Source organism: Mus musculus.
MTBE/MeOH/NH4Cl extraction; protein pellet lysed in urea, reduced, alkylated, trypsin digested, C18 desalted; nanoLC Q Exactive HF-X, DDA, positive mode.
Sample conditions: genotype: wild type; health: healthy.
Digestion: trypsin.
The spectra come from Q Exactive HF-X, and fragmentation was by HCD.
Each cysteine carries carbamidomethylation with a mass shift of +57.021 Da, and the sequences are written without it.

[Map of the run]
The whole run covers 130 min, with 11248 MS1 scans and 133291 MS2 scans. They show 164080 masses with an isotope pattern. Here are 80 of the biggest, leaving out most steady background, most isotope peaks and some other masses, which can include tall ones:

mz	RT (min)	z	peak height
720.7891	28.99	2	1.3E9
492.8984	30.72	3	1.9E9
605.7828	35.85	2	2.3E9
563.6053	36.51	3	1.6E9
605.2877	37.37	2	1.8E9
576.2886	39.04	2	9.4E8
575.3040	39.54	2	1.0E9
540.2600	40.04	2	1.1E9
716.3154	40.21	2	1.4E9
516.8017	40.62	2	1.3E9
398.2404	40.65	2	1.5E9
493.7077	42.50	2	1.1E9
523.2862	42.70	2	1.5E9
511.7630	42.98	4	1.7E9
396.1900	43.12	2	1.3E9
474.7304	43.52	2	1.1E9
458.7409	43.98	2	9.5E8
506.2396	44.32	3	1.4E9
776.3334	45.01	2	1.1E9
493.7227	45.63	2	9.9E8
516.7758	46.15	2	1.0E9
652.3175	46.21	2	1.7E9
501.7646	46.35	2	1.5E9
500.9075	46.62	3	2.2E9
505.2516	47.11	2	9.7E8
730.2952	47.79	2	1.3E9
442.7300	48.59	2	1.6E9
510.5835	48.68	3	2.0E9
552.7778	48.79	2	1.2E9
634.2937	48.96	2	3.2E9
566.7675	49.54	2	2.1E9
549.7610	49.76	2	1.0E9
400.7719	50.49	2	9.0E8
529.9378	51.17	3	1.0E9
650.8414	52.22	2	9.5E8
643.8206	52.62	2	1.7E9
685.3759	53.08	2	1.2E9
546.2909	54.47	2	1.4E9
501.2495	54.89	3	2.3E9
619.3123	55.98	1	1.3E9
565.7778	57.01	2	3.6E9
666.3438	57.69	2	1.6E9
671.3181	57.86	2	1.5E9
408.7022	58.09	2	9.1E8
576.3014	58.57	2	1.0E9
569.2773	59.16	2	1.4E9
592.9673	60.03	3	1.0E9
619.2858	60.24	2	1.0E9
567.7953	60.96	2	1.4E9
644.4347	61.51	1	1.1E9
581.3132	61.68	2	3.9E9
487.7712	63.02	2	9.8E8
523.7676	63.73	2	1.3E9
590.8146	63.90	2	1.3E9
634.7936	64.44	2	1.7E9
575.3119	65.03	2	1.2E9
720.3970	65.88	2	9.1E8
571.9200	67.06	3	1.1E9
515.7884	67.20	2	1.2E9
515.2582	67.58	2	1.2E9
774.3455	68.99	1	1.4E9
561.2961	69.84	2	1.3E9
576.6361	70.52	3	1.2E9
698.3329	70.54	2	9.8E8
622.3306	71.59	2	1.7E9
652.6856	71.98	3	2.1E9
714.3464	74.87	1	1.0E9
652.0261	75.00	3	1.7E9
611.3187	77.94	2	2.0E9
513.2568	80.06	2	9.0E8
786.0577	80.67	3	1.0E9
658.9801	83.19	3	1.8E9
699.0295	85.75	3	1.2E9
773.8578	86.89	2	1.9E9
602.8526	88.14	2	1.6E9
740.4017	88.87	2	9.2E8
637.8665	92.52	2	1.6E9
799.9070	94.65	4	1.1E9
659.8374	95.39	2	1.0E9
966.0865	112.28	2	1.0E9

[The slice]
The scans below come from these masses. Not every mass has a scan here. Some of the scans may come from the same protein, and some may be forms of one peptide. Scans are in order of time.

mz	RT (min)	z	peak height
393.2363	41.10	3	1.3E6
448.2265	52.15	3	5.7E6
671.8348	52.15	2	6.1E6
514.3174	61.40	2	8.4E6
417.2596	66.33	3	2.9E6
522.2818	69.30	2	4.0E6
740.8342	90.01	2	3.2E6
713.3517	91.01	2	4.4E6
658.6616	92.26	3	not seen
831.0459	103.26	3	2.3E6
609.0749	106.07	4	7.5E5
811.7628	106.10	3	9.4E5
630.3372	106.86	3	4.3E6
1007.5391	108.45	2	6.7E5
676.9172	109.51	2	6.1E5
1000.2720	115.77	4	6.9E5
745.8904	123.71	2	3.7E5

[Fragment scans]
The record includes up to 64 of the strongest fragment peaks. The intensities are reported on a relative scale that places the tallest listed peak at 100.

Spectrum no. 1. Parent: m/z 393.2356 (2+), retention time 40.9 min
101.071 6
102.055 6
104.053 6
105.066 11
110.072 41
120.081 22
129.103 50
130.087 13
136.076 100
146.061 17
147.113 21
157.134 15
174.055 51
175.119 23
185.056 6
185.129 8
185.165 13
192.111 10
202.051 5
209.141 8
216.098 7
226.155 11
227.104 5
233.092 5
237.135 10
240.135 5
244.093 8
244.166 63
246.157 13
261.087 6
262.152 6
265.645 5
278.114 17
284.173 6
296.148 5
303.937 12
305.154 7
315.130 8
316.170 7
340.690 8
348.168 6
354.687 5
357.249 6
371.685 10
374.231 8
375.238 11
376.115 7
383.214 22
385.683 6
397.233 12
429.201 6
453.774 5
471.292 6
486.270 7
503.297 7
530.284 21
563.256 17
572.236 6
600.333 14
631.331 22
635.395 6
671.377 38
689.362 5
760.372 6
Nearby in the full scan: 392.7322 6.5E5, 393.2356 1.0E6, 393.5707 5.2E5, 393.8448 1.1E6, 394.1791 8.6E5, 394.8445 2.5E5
Peak annotations: [(147.113, "y1"), (244.166, "y2"), (357.249, "y3"), (471.292, "y4"), (600.333, "y5"), (671.377, "y6"), (185.129, "b2"), (129.103, "y1-H2O"), (130.087, "y1-NH3"), (226.155, "y2-H2O"), (157.134, "a2"), (315.130, "internal-AEN"), (102.055, "imm E")]
ID: IAENLPK at M+1
Probability correct: 0.90

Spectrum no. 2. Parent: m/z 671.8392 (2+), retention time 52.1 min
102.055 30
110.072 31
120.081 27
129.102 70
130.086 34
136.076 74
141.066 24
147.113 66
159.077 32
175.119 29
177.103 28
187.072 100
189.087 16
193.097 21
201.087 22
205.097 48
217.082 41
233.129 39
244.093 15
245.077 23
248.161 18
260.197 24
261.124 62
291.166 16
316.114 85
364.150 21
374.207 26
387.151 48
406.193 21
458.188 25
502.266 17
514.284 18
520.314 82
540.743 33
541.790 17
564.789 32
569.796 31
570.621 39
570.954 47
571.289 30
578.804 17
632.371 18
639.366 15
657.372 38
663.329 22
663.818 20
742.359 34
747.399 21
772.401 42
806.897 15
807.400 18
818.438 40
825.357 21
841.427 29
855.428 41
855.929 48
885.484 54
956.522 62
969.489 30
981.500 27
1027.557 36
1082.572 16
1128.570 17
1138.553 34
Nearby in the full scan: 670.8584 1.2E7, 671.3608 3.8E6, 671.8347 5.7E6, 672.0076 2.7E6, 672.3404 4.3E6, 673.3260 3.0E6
Peak annotations: [(147.113, "y1"), (260.197, "y2"), (520.314, "y4"), (657.372, "y5"), (772.401, "y6"), (885.484, "y7"), (956.522, "y8"), (1027.557, "y9"), (514.284, "y9++"), (578.804, "y10++"), (187.072, "b2"), (316.114, "b3"), (387.151, "b4"), (458.188, "b5"), (129.102, "y1-H2O"), (130.086, "y1-NH3"), (569.796, "y10-H2O++"), (159.077, "a2"), (663.329, "prec-NH3++"), (201.087, "internal-EA"), (233.129, "internal-PY-CO"), (245.077, "internal-DE"), (261.124, "internal-PY"), (374.207, "internal-PYL"), (102.055, "imm E"), (110.072, "imm H"), (136.076, "imm Y")]
ID: ADEAALDHPYLK
Probability correct: 0.99
Likely interfering peptide: SEFYADEISKR, 2+, precursor 672.83. Ions: y1 175.119, b2 217.082, b3 364.150, y5 632.371, y6 747.399, y7 818.438, y8 981.500, y9 1128.570

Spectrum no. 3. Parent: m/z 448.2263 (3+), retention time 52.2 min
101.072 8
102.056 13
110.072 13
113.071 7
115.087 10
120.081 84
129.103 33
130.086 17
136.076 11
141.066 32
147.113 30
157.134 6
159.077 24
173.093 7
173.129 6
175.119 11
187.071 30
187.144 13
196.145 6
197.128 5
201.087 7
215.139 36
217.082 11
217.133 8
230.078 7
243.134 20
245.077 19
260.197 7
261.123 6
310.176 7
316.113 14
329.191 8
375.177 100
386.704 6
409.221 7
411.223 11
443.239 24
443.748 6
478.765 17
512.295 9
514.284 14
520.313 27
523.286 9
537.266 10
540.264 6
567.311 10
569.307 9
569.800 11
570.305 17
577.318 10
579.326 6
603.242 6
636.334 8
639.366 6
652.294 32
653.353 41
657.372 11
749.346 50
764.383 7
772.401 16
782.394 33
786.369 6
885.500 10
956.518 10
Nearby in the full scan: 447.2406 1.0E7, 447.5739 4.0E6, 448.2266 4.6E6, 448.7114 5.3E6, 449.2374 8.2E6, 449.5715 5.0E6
The same neutral mass as scan 2, in a different charge state and at about the same time. Shared peaks include scan 2's b3, y1, y2, y4, y5, y6, y8 and y9++.
Peak annotations: [(147.113, "y1"), (260.197, "y2"), (520.313, "y4"), (657.372, "y5"), (329.191, "y5++"), (772.401, "y6"), (386.704, "y6++"), (956.518, "y8"), (478.765, "y8++"), (514.284, "y9++"), (187.071, "b2"), (316.113, "b3"), (129.103, "y1-H2O"), (130.086, "y1-NH3"), (569.800, "y10-H2O++"), (159.077, "a2"), (102.056, "imm E"), (110.072, "imm H"), (136.076, "imm Y")]
ID: ADEAALDHPYLK
Probability correct: 0.99

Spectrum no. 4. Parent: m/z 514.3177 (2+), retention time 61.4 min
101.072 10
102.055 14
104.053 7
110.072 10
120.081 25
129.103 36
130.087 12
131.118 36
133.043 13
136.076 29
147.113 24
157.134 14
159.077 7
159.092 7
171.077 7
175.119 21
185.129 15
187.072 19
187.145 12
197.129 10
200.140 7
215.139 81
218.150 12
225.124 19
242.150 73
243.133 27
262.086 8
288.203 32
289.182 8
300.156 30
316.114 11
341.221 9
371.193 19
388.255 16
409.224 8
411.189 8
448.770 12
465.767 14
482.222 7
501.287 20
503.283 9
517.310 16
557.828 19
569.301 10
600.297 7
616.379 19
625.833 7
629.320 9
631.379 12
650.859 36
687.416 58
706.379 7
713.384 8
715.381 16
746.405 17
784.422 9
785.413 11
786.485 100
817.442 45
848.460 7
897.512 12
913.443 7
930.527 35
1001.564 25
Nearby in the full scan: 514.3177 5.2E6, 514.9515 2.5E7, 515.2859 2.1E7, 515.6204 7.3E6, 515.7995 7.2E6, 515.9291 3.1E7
Peak annotations: [(175.119, "y1"), (288.203, "y2"), (517.310, "y4"), (616.379, "y5"), (687.416, "y6"), (786.485, "y7"), (242.150, "b2"), (341.221, "b3"), (897.512, "y8-NH3"), (448.770, "y8-H2O++"), (225.124, "b2-NH3"), (101.072, "imm Q")]
ID: LQVAVQTLR
Probability correct: 0.99
Likely interfering peptide: LEGELALADKDVAAK, 3+, precursor 514.95. Ions: y1 147.113, y2 218.150, b2 243.133, b3 300.156, y4 388.255, y5 503.283, y6 631.379, y7 746.405, y8 817.442, y9 930.527, y10 1001.564

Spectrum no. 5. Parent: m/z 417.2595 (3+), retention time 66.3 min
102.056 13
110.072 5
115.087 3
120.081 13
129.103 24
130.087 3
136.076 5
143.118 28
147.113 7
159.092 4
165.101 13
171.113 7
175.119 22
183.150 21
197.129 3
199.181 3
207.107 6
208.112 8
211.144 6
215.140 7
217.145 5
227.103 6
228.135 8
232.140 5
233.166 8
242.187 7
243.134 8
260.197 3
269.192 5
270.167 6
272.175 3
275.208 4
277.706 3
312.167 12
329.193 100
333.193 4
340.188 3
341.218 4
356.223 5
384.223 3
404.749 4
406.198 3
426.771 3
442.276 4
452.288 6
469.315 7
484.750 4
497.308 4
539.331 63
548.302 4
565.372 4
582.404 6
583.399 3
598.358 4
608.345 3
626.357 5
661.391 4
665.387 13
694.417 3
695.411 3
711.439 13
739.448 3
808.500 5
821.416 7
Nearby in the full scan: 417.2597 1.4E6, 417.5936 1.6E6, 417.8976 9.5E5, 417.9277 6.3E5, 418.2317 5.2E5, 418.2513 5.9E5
Peak annotations: [(175.119, "y1"), (232.140, "y2"), (329.193, "y3"), (165.101, "y3++"), (442.276, "y4"), (539.331, "y5"), (270.167, "y5++"), (242.187, "b2"), (469.315, "b4"), (582.404, "b5"), (711.439, "b6"), (356.223, "b6++"), (808.500, "b7"), (404.749, "b7++"), (312.167, "y3-NH3"), (452.288, "b4-NH3"), (565.372, "b5-NH3"), (694.417, "b6-NH3"), (183.150, "internal-PI-CO"), (211.144, "internal-PI"), (215.140, "internal-LE-CO"), (227.103, "internal-EP"), (228.135, "internal-VQ"), (243.134, "internal-LE"), (340.188, "internal-LEP"), (341.218, "internal-VQL"), (102.056, "imm E")]
ID: LKVQLEPIPGR
Probability correct: 0.98

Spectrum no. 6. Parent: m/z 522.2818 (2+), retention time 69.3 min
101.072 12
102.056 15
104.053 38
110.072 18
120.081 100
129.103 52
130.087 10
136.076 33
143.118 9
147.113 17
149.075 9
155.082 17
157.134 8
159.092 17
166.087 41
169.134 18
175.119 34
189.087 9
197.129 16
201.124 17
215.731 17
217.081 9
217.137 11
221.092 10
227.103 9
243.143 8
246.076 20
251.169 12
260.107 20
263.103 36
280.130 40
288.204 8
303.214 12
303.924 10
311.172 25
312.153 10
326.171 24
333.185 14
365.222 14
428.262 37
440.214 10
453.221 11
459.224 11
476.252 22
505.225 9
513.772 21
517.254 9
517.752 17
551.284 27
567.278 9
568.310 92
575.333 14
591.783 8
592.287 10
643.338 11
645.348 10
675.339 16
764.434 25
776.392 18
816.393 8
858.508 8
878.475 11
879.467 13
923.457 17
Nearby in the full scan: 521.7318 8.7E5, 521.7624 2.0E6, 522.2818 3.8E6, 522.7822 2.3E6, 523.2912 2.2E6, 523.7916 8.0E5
Peak annotations: [(166.087, "y1"), (280.130, "y2"), (476.252, "y4"), (243.143, "b2"), (568.310, "b5"), (333.185, "b6++"), (764.434, "b7"), (878.475, "b8"), (263.103, "y2-NH3"), (459.224, "y4-NH3"), (551.284, "b5-NH3"), (513.772, "prec-NH3++"), (311.172, "internal-PVN"), (326.171, "internal-PEV"), (440.214, "internal-NPEV"), (102.056, "imm E"), (120.081, "imm F")]
ID: KNPEVPVNF
Probability correct: 0.98

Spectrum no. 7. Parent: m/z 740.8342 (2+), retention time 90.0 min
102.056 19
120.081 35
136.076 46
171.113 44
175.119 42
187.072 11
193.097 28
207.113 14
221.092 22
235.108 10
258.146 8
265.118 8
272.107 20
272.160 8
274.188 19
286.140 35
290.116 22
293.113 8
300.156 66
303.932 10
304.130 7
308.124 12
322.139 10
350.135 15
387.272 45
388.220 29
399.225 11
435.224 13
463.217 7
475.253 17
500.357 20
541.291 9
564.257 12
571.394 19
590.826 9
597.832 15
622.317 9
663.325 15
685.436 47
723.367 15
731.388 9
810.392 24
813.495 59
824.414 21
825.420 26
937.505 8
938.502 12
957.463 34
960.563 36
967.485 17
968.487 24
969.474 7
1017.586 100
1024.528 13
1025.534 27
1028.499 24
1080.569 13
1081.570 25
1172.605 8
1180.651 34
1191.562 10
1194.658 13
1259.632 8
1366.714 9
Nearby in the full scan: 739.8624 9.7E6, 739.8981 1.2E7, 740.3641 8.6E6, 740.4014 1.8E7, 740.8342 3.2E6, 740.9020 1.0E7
Peak annotations: [(175.119, "y1"), (564.257, "y4"), (663.325, "y5"), (810.392, "y6"), (957.463, "y7"), (1028.499, "y8"), (1191.562, "y9"), (290.116, "b3"), (272.107, "b3-H2O"), (304.130, "internal-SAY-H2O"), (322.139, "internal-SAY"), (120.081, "imm F"), (136.076, "imm Y")]
ID: MSAYAFFVQTCR
Probability correct: 0.90
Likely interfering peptide: LGEYGFQNAILVR, 2+, precursor 740.40. Ions: b2 171.113, y2 274.188, b3 300.156, y3 387.272, b4 463.217, y4 500.357, y5 571.394, y6 685.436, y7 813.495, y8 960.563, y9 1017.586, y10 1180.651, y12 1366.714

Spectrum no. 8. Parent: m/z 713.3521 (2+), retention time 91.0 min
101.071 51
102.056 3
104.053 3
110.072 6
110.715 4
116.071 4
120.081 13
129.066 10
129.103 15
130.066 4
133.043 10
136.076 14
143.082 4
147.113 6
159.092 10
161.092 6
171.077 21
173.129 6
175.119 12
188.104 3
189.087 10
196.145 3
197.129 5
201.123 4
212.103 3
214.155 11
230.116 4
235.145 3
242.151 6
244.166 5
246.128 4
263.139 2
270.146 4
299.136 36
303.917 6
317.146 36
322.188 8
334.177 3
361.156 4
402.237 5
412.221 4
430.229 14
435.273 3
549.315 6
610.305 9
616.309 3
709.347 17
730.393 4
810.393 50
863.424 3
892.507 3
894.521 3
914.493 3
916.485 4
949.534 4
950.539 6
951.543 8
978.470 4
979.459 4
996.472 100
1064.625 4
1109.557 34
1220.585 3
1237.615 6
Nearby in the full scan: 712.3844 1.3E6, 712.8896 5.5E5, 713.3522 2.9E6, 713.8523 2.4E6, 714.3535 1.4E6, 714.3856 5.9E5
Peak annotations: [(175.119, "y1"), (322.188, "y2"), (435.273, "y3"), (549.315, "y4"), (709.347, "y5"), (810.393, "y6"), (996.472, "y7"), (1109.557, "y8"), (1237.615, "y9"), (189.087, "b2"), (317.146, "b3"), (430.229, "b4"), (616.309, "b5"), (978.470, "y7-H2O"), (1220.585, "y9-NH3"), (610.305, "y9-H2O++"), (171.077, "b2-H2O"), (299.136, "b3-H2O"), (412.221, "b4-H2O"), (161.092, "a2"), (402.237, "a4"), (212.103, "internal-TQ-H2O"), (214.155, "internal-QI-CO"), (230.116, "internal-TQ"), (242.151, "internal-QI"), (101.071, "imm Q"), (120.081, "imm F"), (133.043, "imm C(cam)"), (159.092, "imm W")]
ID: STQIWTCNLFR
Probability correct: 0.99

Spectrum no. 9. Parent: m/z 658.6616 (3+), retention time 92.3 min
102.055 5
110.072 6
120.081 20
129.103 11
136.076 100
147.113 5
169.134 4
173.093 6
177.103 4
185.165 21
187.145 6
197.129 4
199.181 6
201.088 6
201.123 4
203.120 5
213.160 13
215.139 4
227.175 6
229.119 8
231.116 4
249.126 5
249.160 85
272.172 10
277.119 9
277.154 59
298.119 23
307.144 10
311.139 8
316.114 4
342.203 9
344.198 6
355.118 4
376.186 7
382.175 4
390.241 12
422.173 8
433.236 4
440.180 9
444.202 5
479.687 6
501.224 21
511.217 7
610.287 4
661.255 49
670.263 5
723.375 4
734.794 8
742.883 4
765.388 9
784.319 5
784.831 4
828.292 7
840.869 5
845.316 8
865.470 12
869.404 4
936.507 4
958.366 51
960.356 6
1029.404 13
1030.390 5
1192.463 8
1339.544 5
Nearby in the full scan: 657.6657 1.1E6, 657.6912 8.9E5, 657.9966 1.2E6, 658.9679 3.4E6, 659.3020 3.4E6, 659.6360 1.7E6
Peak annotations: [(272.172, "y2"), (865.470, "y7"), (433.236, "y7++"), (936.507, "y8"), (201.088, "b2"), (316.114, "b3"), (173.093, "a2"), (344.198, "internal-PVF"), (102.055, "imm E"), (110.072, "imm H"), (120.081, "imm F"), (136.076, "imm Y")]
ID: AEDFTPVFMAPPVHYPR
Probability correct: 0.90

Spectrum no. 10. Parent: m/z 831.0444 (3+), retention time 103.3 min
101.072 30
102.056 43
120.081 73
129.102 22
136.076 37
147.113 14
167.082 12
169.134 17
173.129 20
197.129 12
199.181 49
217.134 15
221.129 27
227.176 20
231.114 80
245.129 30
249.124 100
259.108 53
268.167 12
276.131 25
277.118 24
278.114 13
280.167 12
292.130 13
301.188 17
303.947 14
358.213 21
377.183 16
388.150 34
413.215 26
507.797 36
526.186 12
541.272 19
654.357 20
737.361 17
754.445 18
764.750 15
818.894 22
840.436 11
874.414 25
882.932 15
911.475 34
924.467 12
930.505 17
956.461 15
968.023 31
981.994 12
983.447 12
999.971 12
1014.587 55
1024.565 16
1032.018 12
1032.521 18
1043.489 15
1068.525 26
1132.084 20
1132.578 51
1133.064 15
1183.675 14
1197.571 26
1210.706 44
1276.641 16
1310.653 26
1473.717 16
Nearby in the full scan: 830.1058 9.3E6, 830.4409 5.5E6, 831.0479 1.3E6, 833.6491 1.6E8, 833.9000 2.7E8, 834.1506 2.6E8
Peak annotations: [(147.113, "y1"), (413.215, "y3"), (541.272, "y4"), (654.357, "y5"), (840.436, "y6"), (1068.525, "y8"), (1197.571, "y9"), (1310.653, "y10"), (1473.717, "y11"), (737.361, "y11++"), (818.894, "y12++"), (956.461, "y14++"), (999.971, "y15++"), (1043.489, "y16++"), (277.118, "b2"), (129.102, "y1-H2O"), (874.414, "y13-NH3++"), (259.108, "b2-H2O"), (388.150, "b3-H2O"), (102.056, "a1"), (249.124, "a2"), (292.130, "internal-QY"), (101.072, "imm Q"), (120.081, "imm F"), (136.076, "imm Y")]
ID: EFESSFQYYLENNWLQHEK
Probability correct: 0.99

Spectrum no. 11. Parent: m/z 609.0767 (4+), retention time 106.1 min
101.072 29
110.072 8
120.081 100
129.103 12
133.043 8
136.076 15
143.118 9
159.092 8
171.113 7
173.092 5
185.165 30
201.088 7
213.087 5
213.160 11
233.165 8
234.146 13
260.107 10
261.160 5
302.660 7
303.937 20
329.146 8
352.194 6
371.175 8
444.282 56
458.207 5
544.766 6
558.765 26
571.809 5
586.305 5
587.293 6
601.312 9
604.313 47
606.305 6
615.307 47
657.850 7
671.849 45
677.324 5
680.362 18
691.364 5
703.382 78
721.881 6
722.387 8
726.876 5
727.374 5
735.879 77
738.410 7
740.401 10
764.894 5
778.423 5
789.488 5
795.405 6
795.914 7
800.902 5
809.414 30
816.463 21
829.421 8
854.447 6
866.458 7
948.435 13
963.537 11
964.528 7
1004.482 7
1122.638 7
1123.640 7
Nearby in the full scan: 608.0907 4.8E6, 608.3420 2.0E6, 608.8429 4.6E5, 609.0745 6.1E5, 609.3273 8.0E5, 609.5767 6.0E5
Peak annotations: [(234.146, "y2"), (444.282, "y4"), (604.313, "y5"), (302.660, "y5++"), (703.382, "y6"), (352.194, "y6++"), (816.463, "y7"), (963.537, "y8"), (201.088, "b2"), (329.146, "b3"), (948.435, "b8"), (558.765, "b10++"), (615.307, "b11++"), (671.849, "b12++"), (735.879, "b13++"), (809.414, "b14++"), (129.103, "y1-H2O"), (586.305, "y5-H2O"), (606.305, "b11-H2O++"), (726.876, "b13-H2O++"), (800.902, "b14-NH3++"), (173.092, "a2"), (185.165, "internal-LV-CO"), (213.160, "internal-LV"), (233.165, "internal-FL-CO"), (260.107, "internal-VC"), (261.160, "internal-FL"), (371.175, "internal-CPL"), (458.207, "internal-CPLS"), (101.072, "imm Q"), (110.072, "imm H"), (120.081, "imm F"), (133.043, "imm C(cam)"), (727.374, "b13-H2O++ M+1")]
ID: AEQPHTFHPALLQFLVCPLSK
Probability correct: 0.99

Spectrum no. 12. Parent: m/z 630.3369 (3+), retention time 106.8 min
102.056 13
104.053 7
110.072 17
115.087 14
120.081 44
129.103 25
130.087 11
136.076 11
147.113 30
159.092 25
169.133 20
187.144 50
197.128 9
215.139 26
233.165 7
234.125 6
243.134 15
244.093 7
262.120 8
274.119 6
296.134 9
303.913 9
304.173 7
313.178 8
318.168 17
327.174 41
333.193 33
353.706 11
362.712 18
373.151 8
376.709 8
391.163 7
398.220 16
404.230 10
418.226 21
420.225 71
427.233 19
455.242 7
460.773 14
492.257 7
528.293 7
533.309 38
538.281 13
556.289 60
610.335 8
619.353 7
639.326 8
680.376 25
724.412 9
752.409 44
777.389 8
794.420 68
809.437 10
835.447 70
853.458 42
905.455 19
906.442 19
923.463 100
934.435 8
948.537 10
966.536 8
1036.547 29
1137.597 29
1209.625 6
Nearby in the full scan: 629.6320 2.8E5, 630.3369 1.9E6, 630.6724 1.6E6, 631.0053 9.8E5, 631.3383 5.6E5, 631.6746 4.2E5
Peak annotations: [(147.113, "y1"), (333.193, "y2"), (420.225, "y3"), (533.309, "y4"), (680.376, "y5"), (794.420, "y6"), (923.463, "y7"), (1036.547, "y8"), (1137.597, "y9"), (398.220, "b3"), (455.242, "b4"), (556.289, "b5"), (327.174, "b6++"), (752.409, "b7"), (376.709, "b7++"), (853.458, "b8"), (427.233, "b8++"), (966.536, "b9"), (1209.625, "b11"), (129.103, "y1-H2O"), (130.087, "y1-NH3"), (777.389, "y6-NH3"), (905.455, "y7-H2O"), (906.442, "y7-NH3"), (538.281, "b5-H2O"), (318.168, "b6-H2O++"), (835.447, "b8-H2O"), (418.226, "b8-H2O++"), (948.537, "b9-H2O"), (233.165, "a2"), (528.293, "a5"), (724.412, "a7"), (169.133, "internal-PV-CO"), (187.144, "internal-TI-CO"), (197.128, "internal-PV"), (215.139, "internal-TI"), (234.125, "internal-NF-CO"), (243.134, "internal-IE"), (244.093, "internal-EN"), (262.120, "internal-NF"), (274.119, "internal-SW"), (296.134, "internal-HGT"), (373.151, "internal-ENF-H2O"), (391.163, "internal-ENF"), (102.056, "imm E"), (110.072, "imm H"), (120.081, "imm F"), (159.092, "imm W")]
ID: LFHGTPVTIENFLSWK
Probability correct: 0.99

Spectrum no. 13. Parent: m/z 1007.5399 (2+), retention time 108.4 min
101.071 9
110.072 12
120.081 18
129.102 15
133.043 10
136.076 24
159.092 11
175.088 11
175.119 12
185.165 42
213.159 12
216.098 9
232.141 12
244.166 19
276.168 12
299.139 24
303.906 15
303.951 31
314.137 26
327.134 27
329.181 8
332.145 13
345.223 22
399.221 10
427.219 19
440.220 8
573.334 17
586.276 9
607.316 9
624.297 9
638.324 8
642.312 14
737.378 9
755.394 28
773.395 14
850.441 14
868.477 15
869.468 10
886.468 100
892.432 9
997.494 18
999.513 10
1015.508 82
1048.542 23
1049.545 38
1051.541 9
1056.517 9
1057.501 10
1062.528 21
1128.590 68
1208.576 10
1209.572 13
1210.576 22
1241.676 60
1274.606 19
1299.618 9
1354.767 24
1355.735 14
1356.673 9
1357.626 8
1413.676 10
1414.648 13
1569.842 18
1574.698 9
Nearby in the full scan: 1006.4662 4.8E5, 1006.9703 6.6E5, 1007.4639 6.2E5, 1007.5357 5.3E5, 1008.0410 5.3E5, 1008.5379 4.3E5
Peak annotations: [(175.119, "y1"), (232.141, "y2"), (345.223, "y3"), (573.334, "y5"), (886.468, "y8"), (1015.508, "y9"), (1128.590, "y10"), (1241.676, "y11"), (1354.767, "y12"), (1569.842, "y14"), (332.145, "b3"), (773.395, "b7"), (997.494, "y9-H2O"), (314.137, "b3-H2O"), (427.219, "b4-H2O"), (642.312, "b6-H2O"), (755.394, "b7-H2O"), (868.477, "b8-H2O"), (869.468, "b8-NH3"), (216.098, "internal-SQ"), (329.181, "internal-ISQ"), (399.221, "internal-LDIG"), (101.071, "imm Q")]
ID: ETTISQLLIEPTDLDIGR
Probability correct: 0.99
Likely interfering peptide: YYLCGFCPAELFTNTR, 2+, precursor 1006.46. Ions: y2 276.168, b2 327.134, b3 440.220, y5 638.324, y9 1048.542, y10 1208.576

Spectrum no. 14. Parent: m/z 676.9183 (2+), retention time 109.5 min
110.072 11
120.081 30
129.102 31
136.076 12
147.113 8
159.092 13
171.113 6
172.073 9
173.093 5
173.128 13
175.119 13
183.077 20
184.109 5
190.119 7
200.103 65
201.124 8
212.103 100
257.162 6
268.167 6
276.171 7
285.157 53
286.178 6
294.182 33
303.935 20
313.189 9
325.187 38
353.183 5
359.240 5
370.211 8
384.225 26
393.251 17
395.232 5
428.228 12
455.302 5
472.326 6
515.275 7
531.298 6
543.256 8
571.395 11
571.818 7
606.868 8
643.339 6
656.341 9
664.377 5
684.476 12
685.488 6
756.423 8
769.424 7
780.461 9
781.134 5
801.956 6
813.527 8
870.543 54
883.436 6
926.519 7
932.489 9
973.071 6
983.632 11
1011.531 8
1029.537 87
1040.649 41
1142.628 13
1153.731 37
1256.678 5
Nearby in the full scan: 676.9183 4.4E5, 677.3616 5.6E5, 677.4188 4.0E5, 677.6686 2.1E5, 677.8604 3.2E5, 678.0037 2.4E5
Peak annotations: [(175.119, "y1"), (359.240, "y3"), (472.326, "y4"), (571.395, "y5"), (684.476, "y6"), (813.527, "y7"), (870.543, "y8"), (983.632, "y9"), (1040.649, "y10"), (1153.731, "y11"), (200.103, "b2"), (313.189, "b3"), (370.211, "b4"), (455.302, "y4-NH3"), (183.077, "b2-NH3"), (353.183, "b4-NH3")]
ID: AQLGLGEIVLAIR
Probability correct: 0.99

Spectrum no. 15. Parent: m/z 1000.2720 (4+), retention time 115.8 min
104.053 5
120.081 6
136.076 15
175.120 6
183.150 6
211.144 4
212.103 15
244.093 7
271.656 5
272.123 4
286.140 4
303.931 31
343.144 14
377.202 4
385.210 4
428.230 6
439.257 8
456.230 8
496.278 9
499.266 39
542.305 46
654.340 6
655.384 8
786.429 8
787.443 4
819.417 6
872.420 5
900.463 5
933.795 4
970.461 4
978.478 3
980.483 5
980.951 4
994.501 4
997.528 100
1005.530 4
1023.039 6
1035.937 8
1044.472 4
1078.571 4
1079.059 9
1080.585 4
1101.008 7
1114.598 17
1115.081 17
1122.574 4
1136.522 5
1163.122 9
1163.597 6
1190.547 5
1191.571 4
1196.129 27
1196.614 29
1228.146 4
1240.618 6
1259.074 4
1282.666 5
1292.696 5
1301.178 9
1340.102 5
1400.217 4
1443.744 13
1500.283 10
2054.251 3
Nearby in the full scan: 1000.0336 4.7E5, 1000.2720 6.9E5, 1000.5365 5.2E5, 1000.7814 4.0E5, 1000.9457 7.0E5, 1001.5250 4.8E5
Peak annotations: [(175.120, "y1"), (542.305, "y5"), (271.656, "y5++"), (655.384, "y6"), (786.429, "y7"), (900.463, "y8"), (997.528, "y9"), (499.266, "y9++"), (1282.666, "y12"), (1005.530, "y19++"), (787.443, "b6"), (1079.059, "b19++"), (1114.598, "b20++"), (1196.129, "b21++"), (1301.178, "b23++"), (1443.744, "b26++"), (1500.283, "b27++"), (428.230, "y4-NH3"), (385.210, "y7-NH3++"), (980.483, "y9-NH3"), (183.150, "internal-PL-CO"), (211.144, "internal-PL"), (212.103, "internal-PN"), (244.093, "internal-NE"), (286.140, "internal-IDG"), (343.144, "internal-PNM"), (439.257, "internal-PIID"), (456.230, "internal-IPNM"), (496.278, "internal-PIIDG"), (104.053, "imm M"), (136.076, "imm Y")]
ID: KPLRYEASTNELVNEELGIAYPIIDGIPNMIPQAAR at M+2
Probability correct: 0.80
Lower-ranked matches: KPLRYEASTNELVN[Deamidated]EELGIAYPIIDGIPNMIPQAAR at M+1 (confidence 0.05)

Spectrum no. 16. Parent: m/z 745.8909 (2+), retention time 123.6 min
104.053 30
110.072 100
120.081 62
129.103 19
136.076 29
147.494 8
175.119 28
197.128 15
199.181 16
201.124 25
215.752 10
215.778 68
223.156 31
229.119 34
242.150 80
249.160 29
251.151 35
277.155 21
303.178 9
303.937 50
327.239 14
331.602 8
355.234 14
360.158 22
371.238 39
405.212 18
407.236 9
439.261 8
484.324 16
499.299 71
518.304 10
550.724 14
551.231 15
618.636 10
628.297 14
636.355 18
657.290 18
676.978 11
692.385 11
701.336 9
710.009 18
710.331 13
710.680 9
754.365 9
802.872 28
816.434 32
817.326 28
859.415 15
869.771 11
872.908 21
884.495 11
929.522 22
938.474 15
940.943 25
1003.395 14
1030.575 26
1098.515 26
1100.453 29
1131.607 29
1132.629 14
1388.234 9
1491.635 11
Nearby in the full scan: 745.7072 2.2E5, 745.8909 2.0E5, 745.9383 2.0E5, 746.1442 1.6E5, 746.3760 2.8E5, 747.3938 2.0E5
Peak annotations: [(175.119, "y1"), (371.238, "y3"), (484.324, "y4"), (816.434, "y7"), (929.522, "y8"), (1030.575, "y9"), (1131.607, "y10"), (229.119, "b2"), (360.158, "b3"), (201.124, "a2"), (104.053, "imm M")]
ID: DLMTTLSNMLPVR
Probability correct: 0.99
Likely interfering peptide: GALIYLLDMFCNSTHPQVR, 3+, precursor 745.71. Ions: b3 242.150, b4 355.234, y4 499.299, y5 636.355, y8 938.474, y9 1098.515

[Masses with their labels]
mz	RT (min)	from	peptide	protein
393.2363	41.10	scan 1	IAENLPK at M+1	-
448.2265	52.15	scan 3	ADEAALDHPYLK	Commd3
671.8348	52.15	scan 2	ADEAALDHPYLK	Commd3
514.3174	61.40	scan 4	LQVAVQTLR	Rep15
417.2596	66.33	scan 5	LKVQLEPIPGR	Dguok
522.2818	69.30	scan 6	KNPEVPVNF	Hmgb3
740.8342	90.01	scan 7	MSAYAFFVQTCR	Hmgb3
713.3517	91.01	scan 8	STQIWTCNLFR	Enpp3
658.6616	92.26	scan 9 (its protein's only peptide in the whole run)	AEDFTPVFMAPPVHYPR	Grhl2 (rests on one peptide)
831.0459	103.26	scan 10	EFESSFQYYLENNWLQHEK	Dap3
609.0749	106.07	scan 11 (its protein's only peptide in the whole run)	AEQPHTFHPALLQFLVCPLSK	Pyurf (rests on one peptide)
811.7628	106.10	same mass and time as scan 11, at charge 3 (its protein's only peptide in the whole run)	AEQPHTFHPALLQFLVCPLSK	Pyurf (rests on one peptide)
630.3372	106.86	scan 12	LFHGTPVTIENFLSWK	Rwdd1
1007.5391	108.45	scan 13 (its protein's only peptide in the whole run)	ETTISQLLIEPTDLDIGR	Kirrel1 (rests on one peptide)
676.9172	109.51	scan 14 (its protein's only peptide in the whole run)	AQLGLGEIVLAIR	Ttc33 (rests on one peptide)
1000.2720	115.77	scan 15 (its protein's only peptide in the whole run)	KPLRYEASTNELVNEELGIAYPIIDGIPNMIPQAAR at M+2 (uncertain)	Pyurf (rests on one peptide)
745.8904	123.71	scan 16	DLMTTLSNMLPVR	Pnpla2

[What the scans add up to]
- Scans 6 and 7: 2 peptides of High mobility group protein B3 (Hmgb3, O54879). These scans cover residues 13-24 and 30-38 of its 200 residues.
- Scans 11 and 15: 2 peptides of Protein preY, mitochondrial (Pyurf, Q9D1C3). These scans cover residues 42-98 of its 112 residues.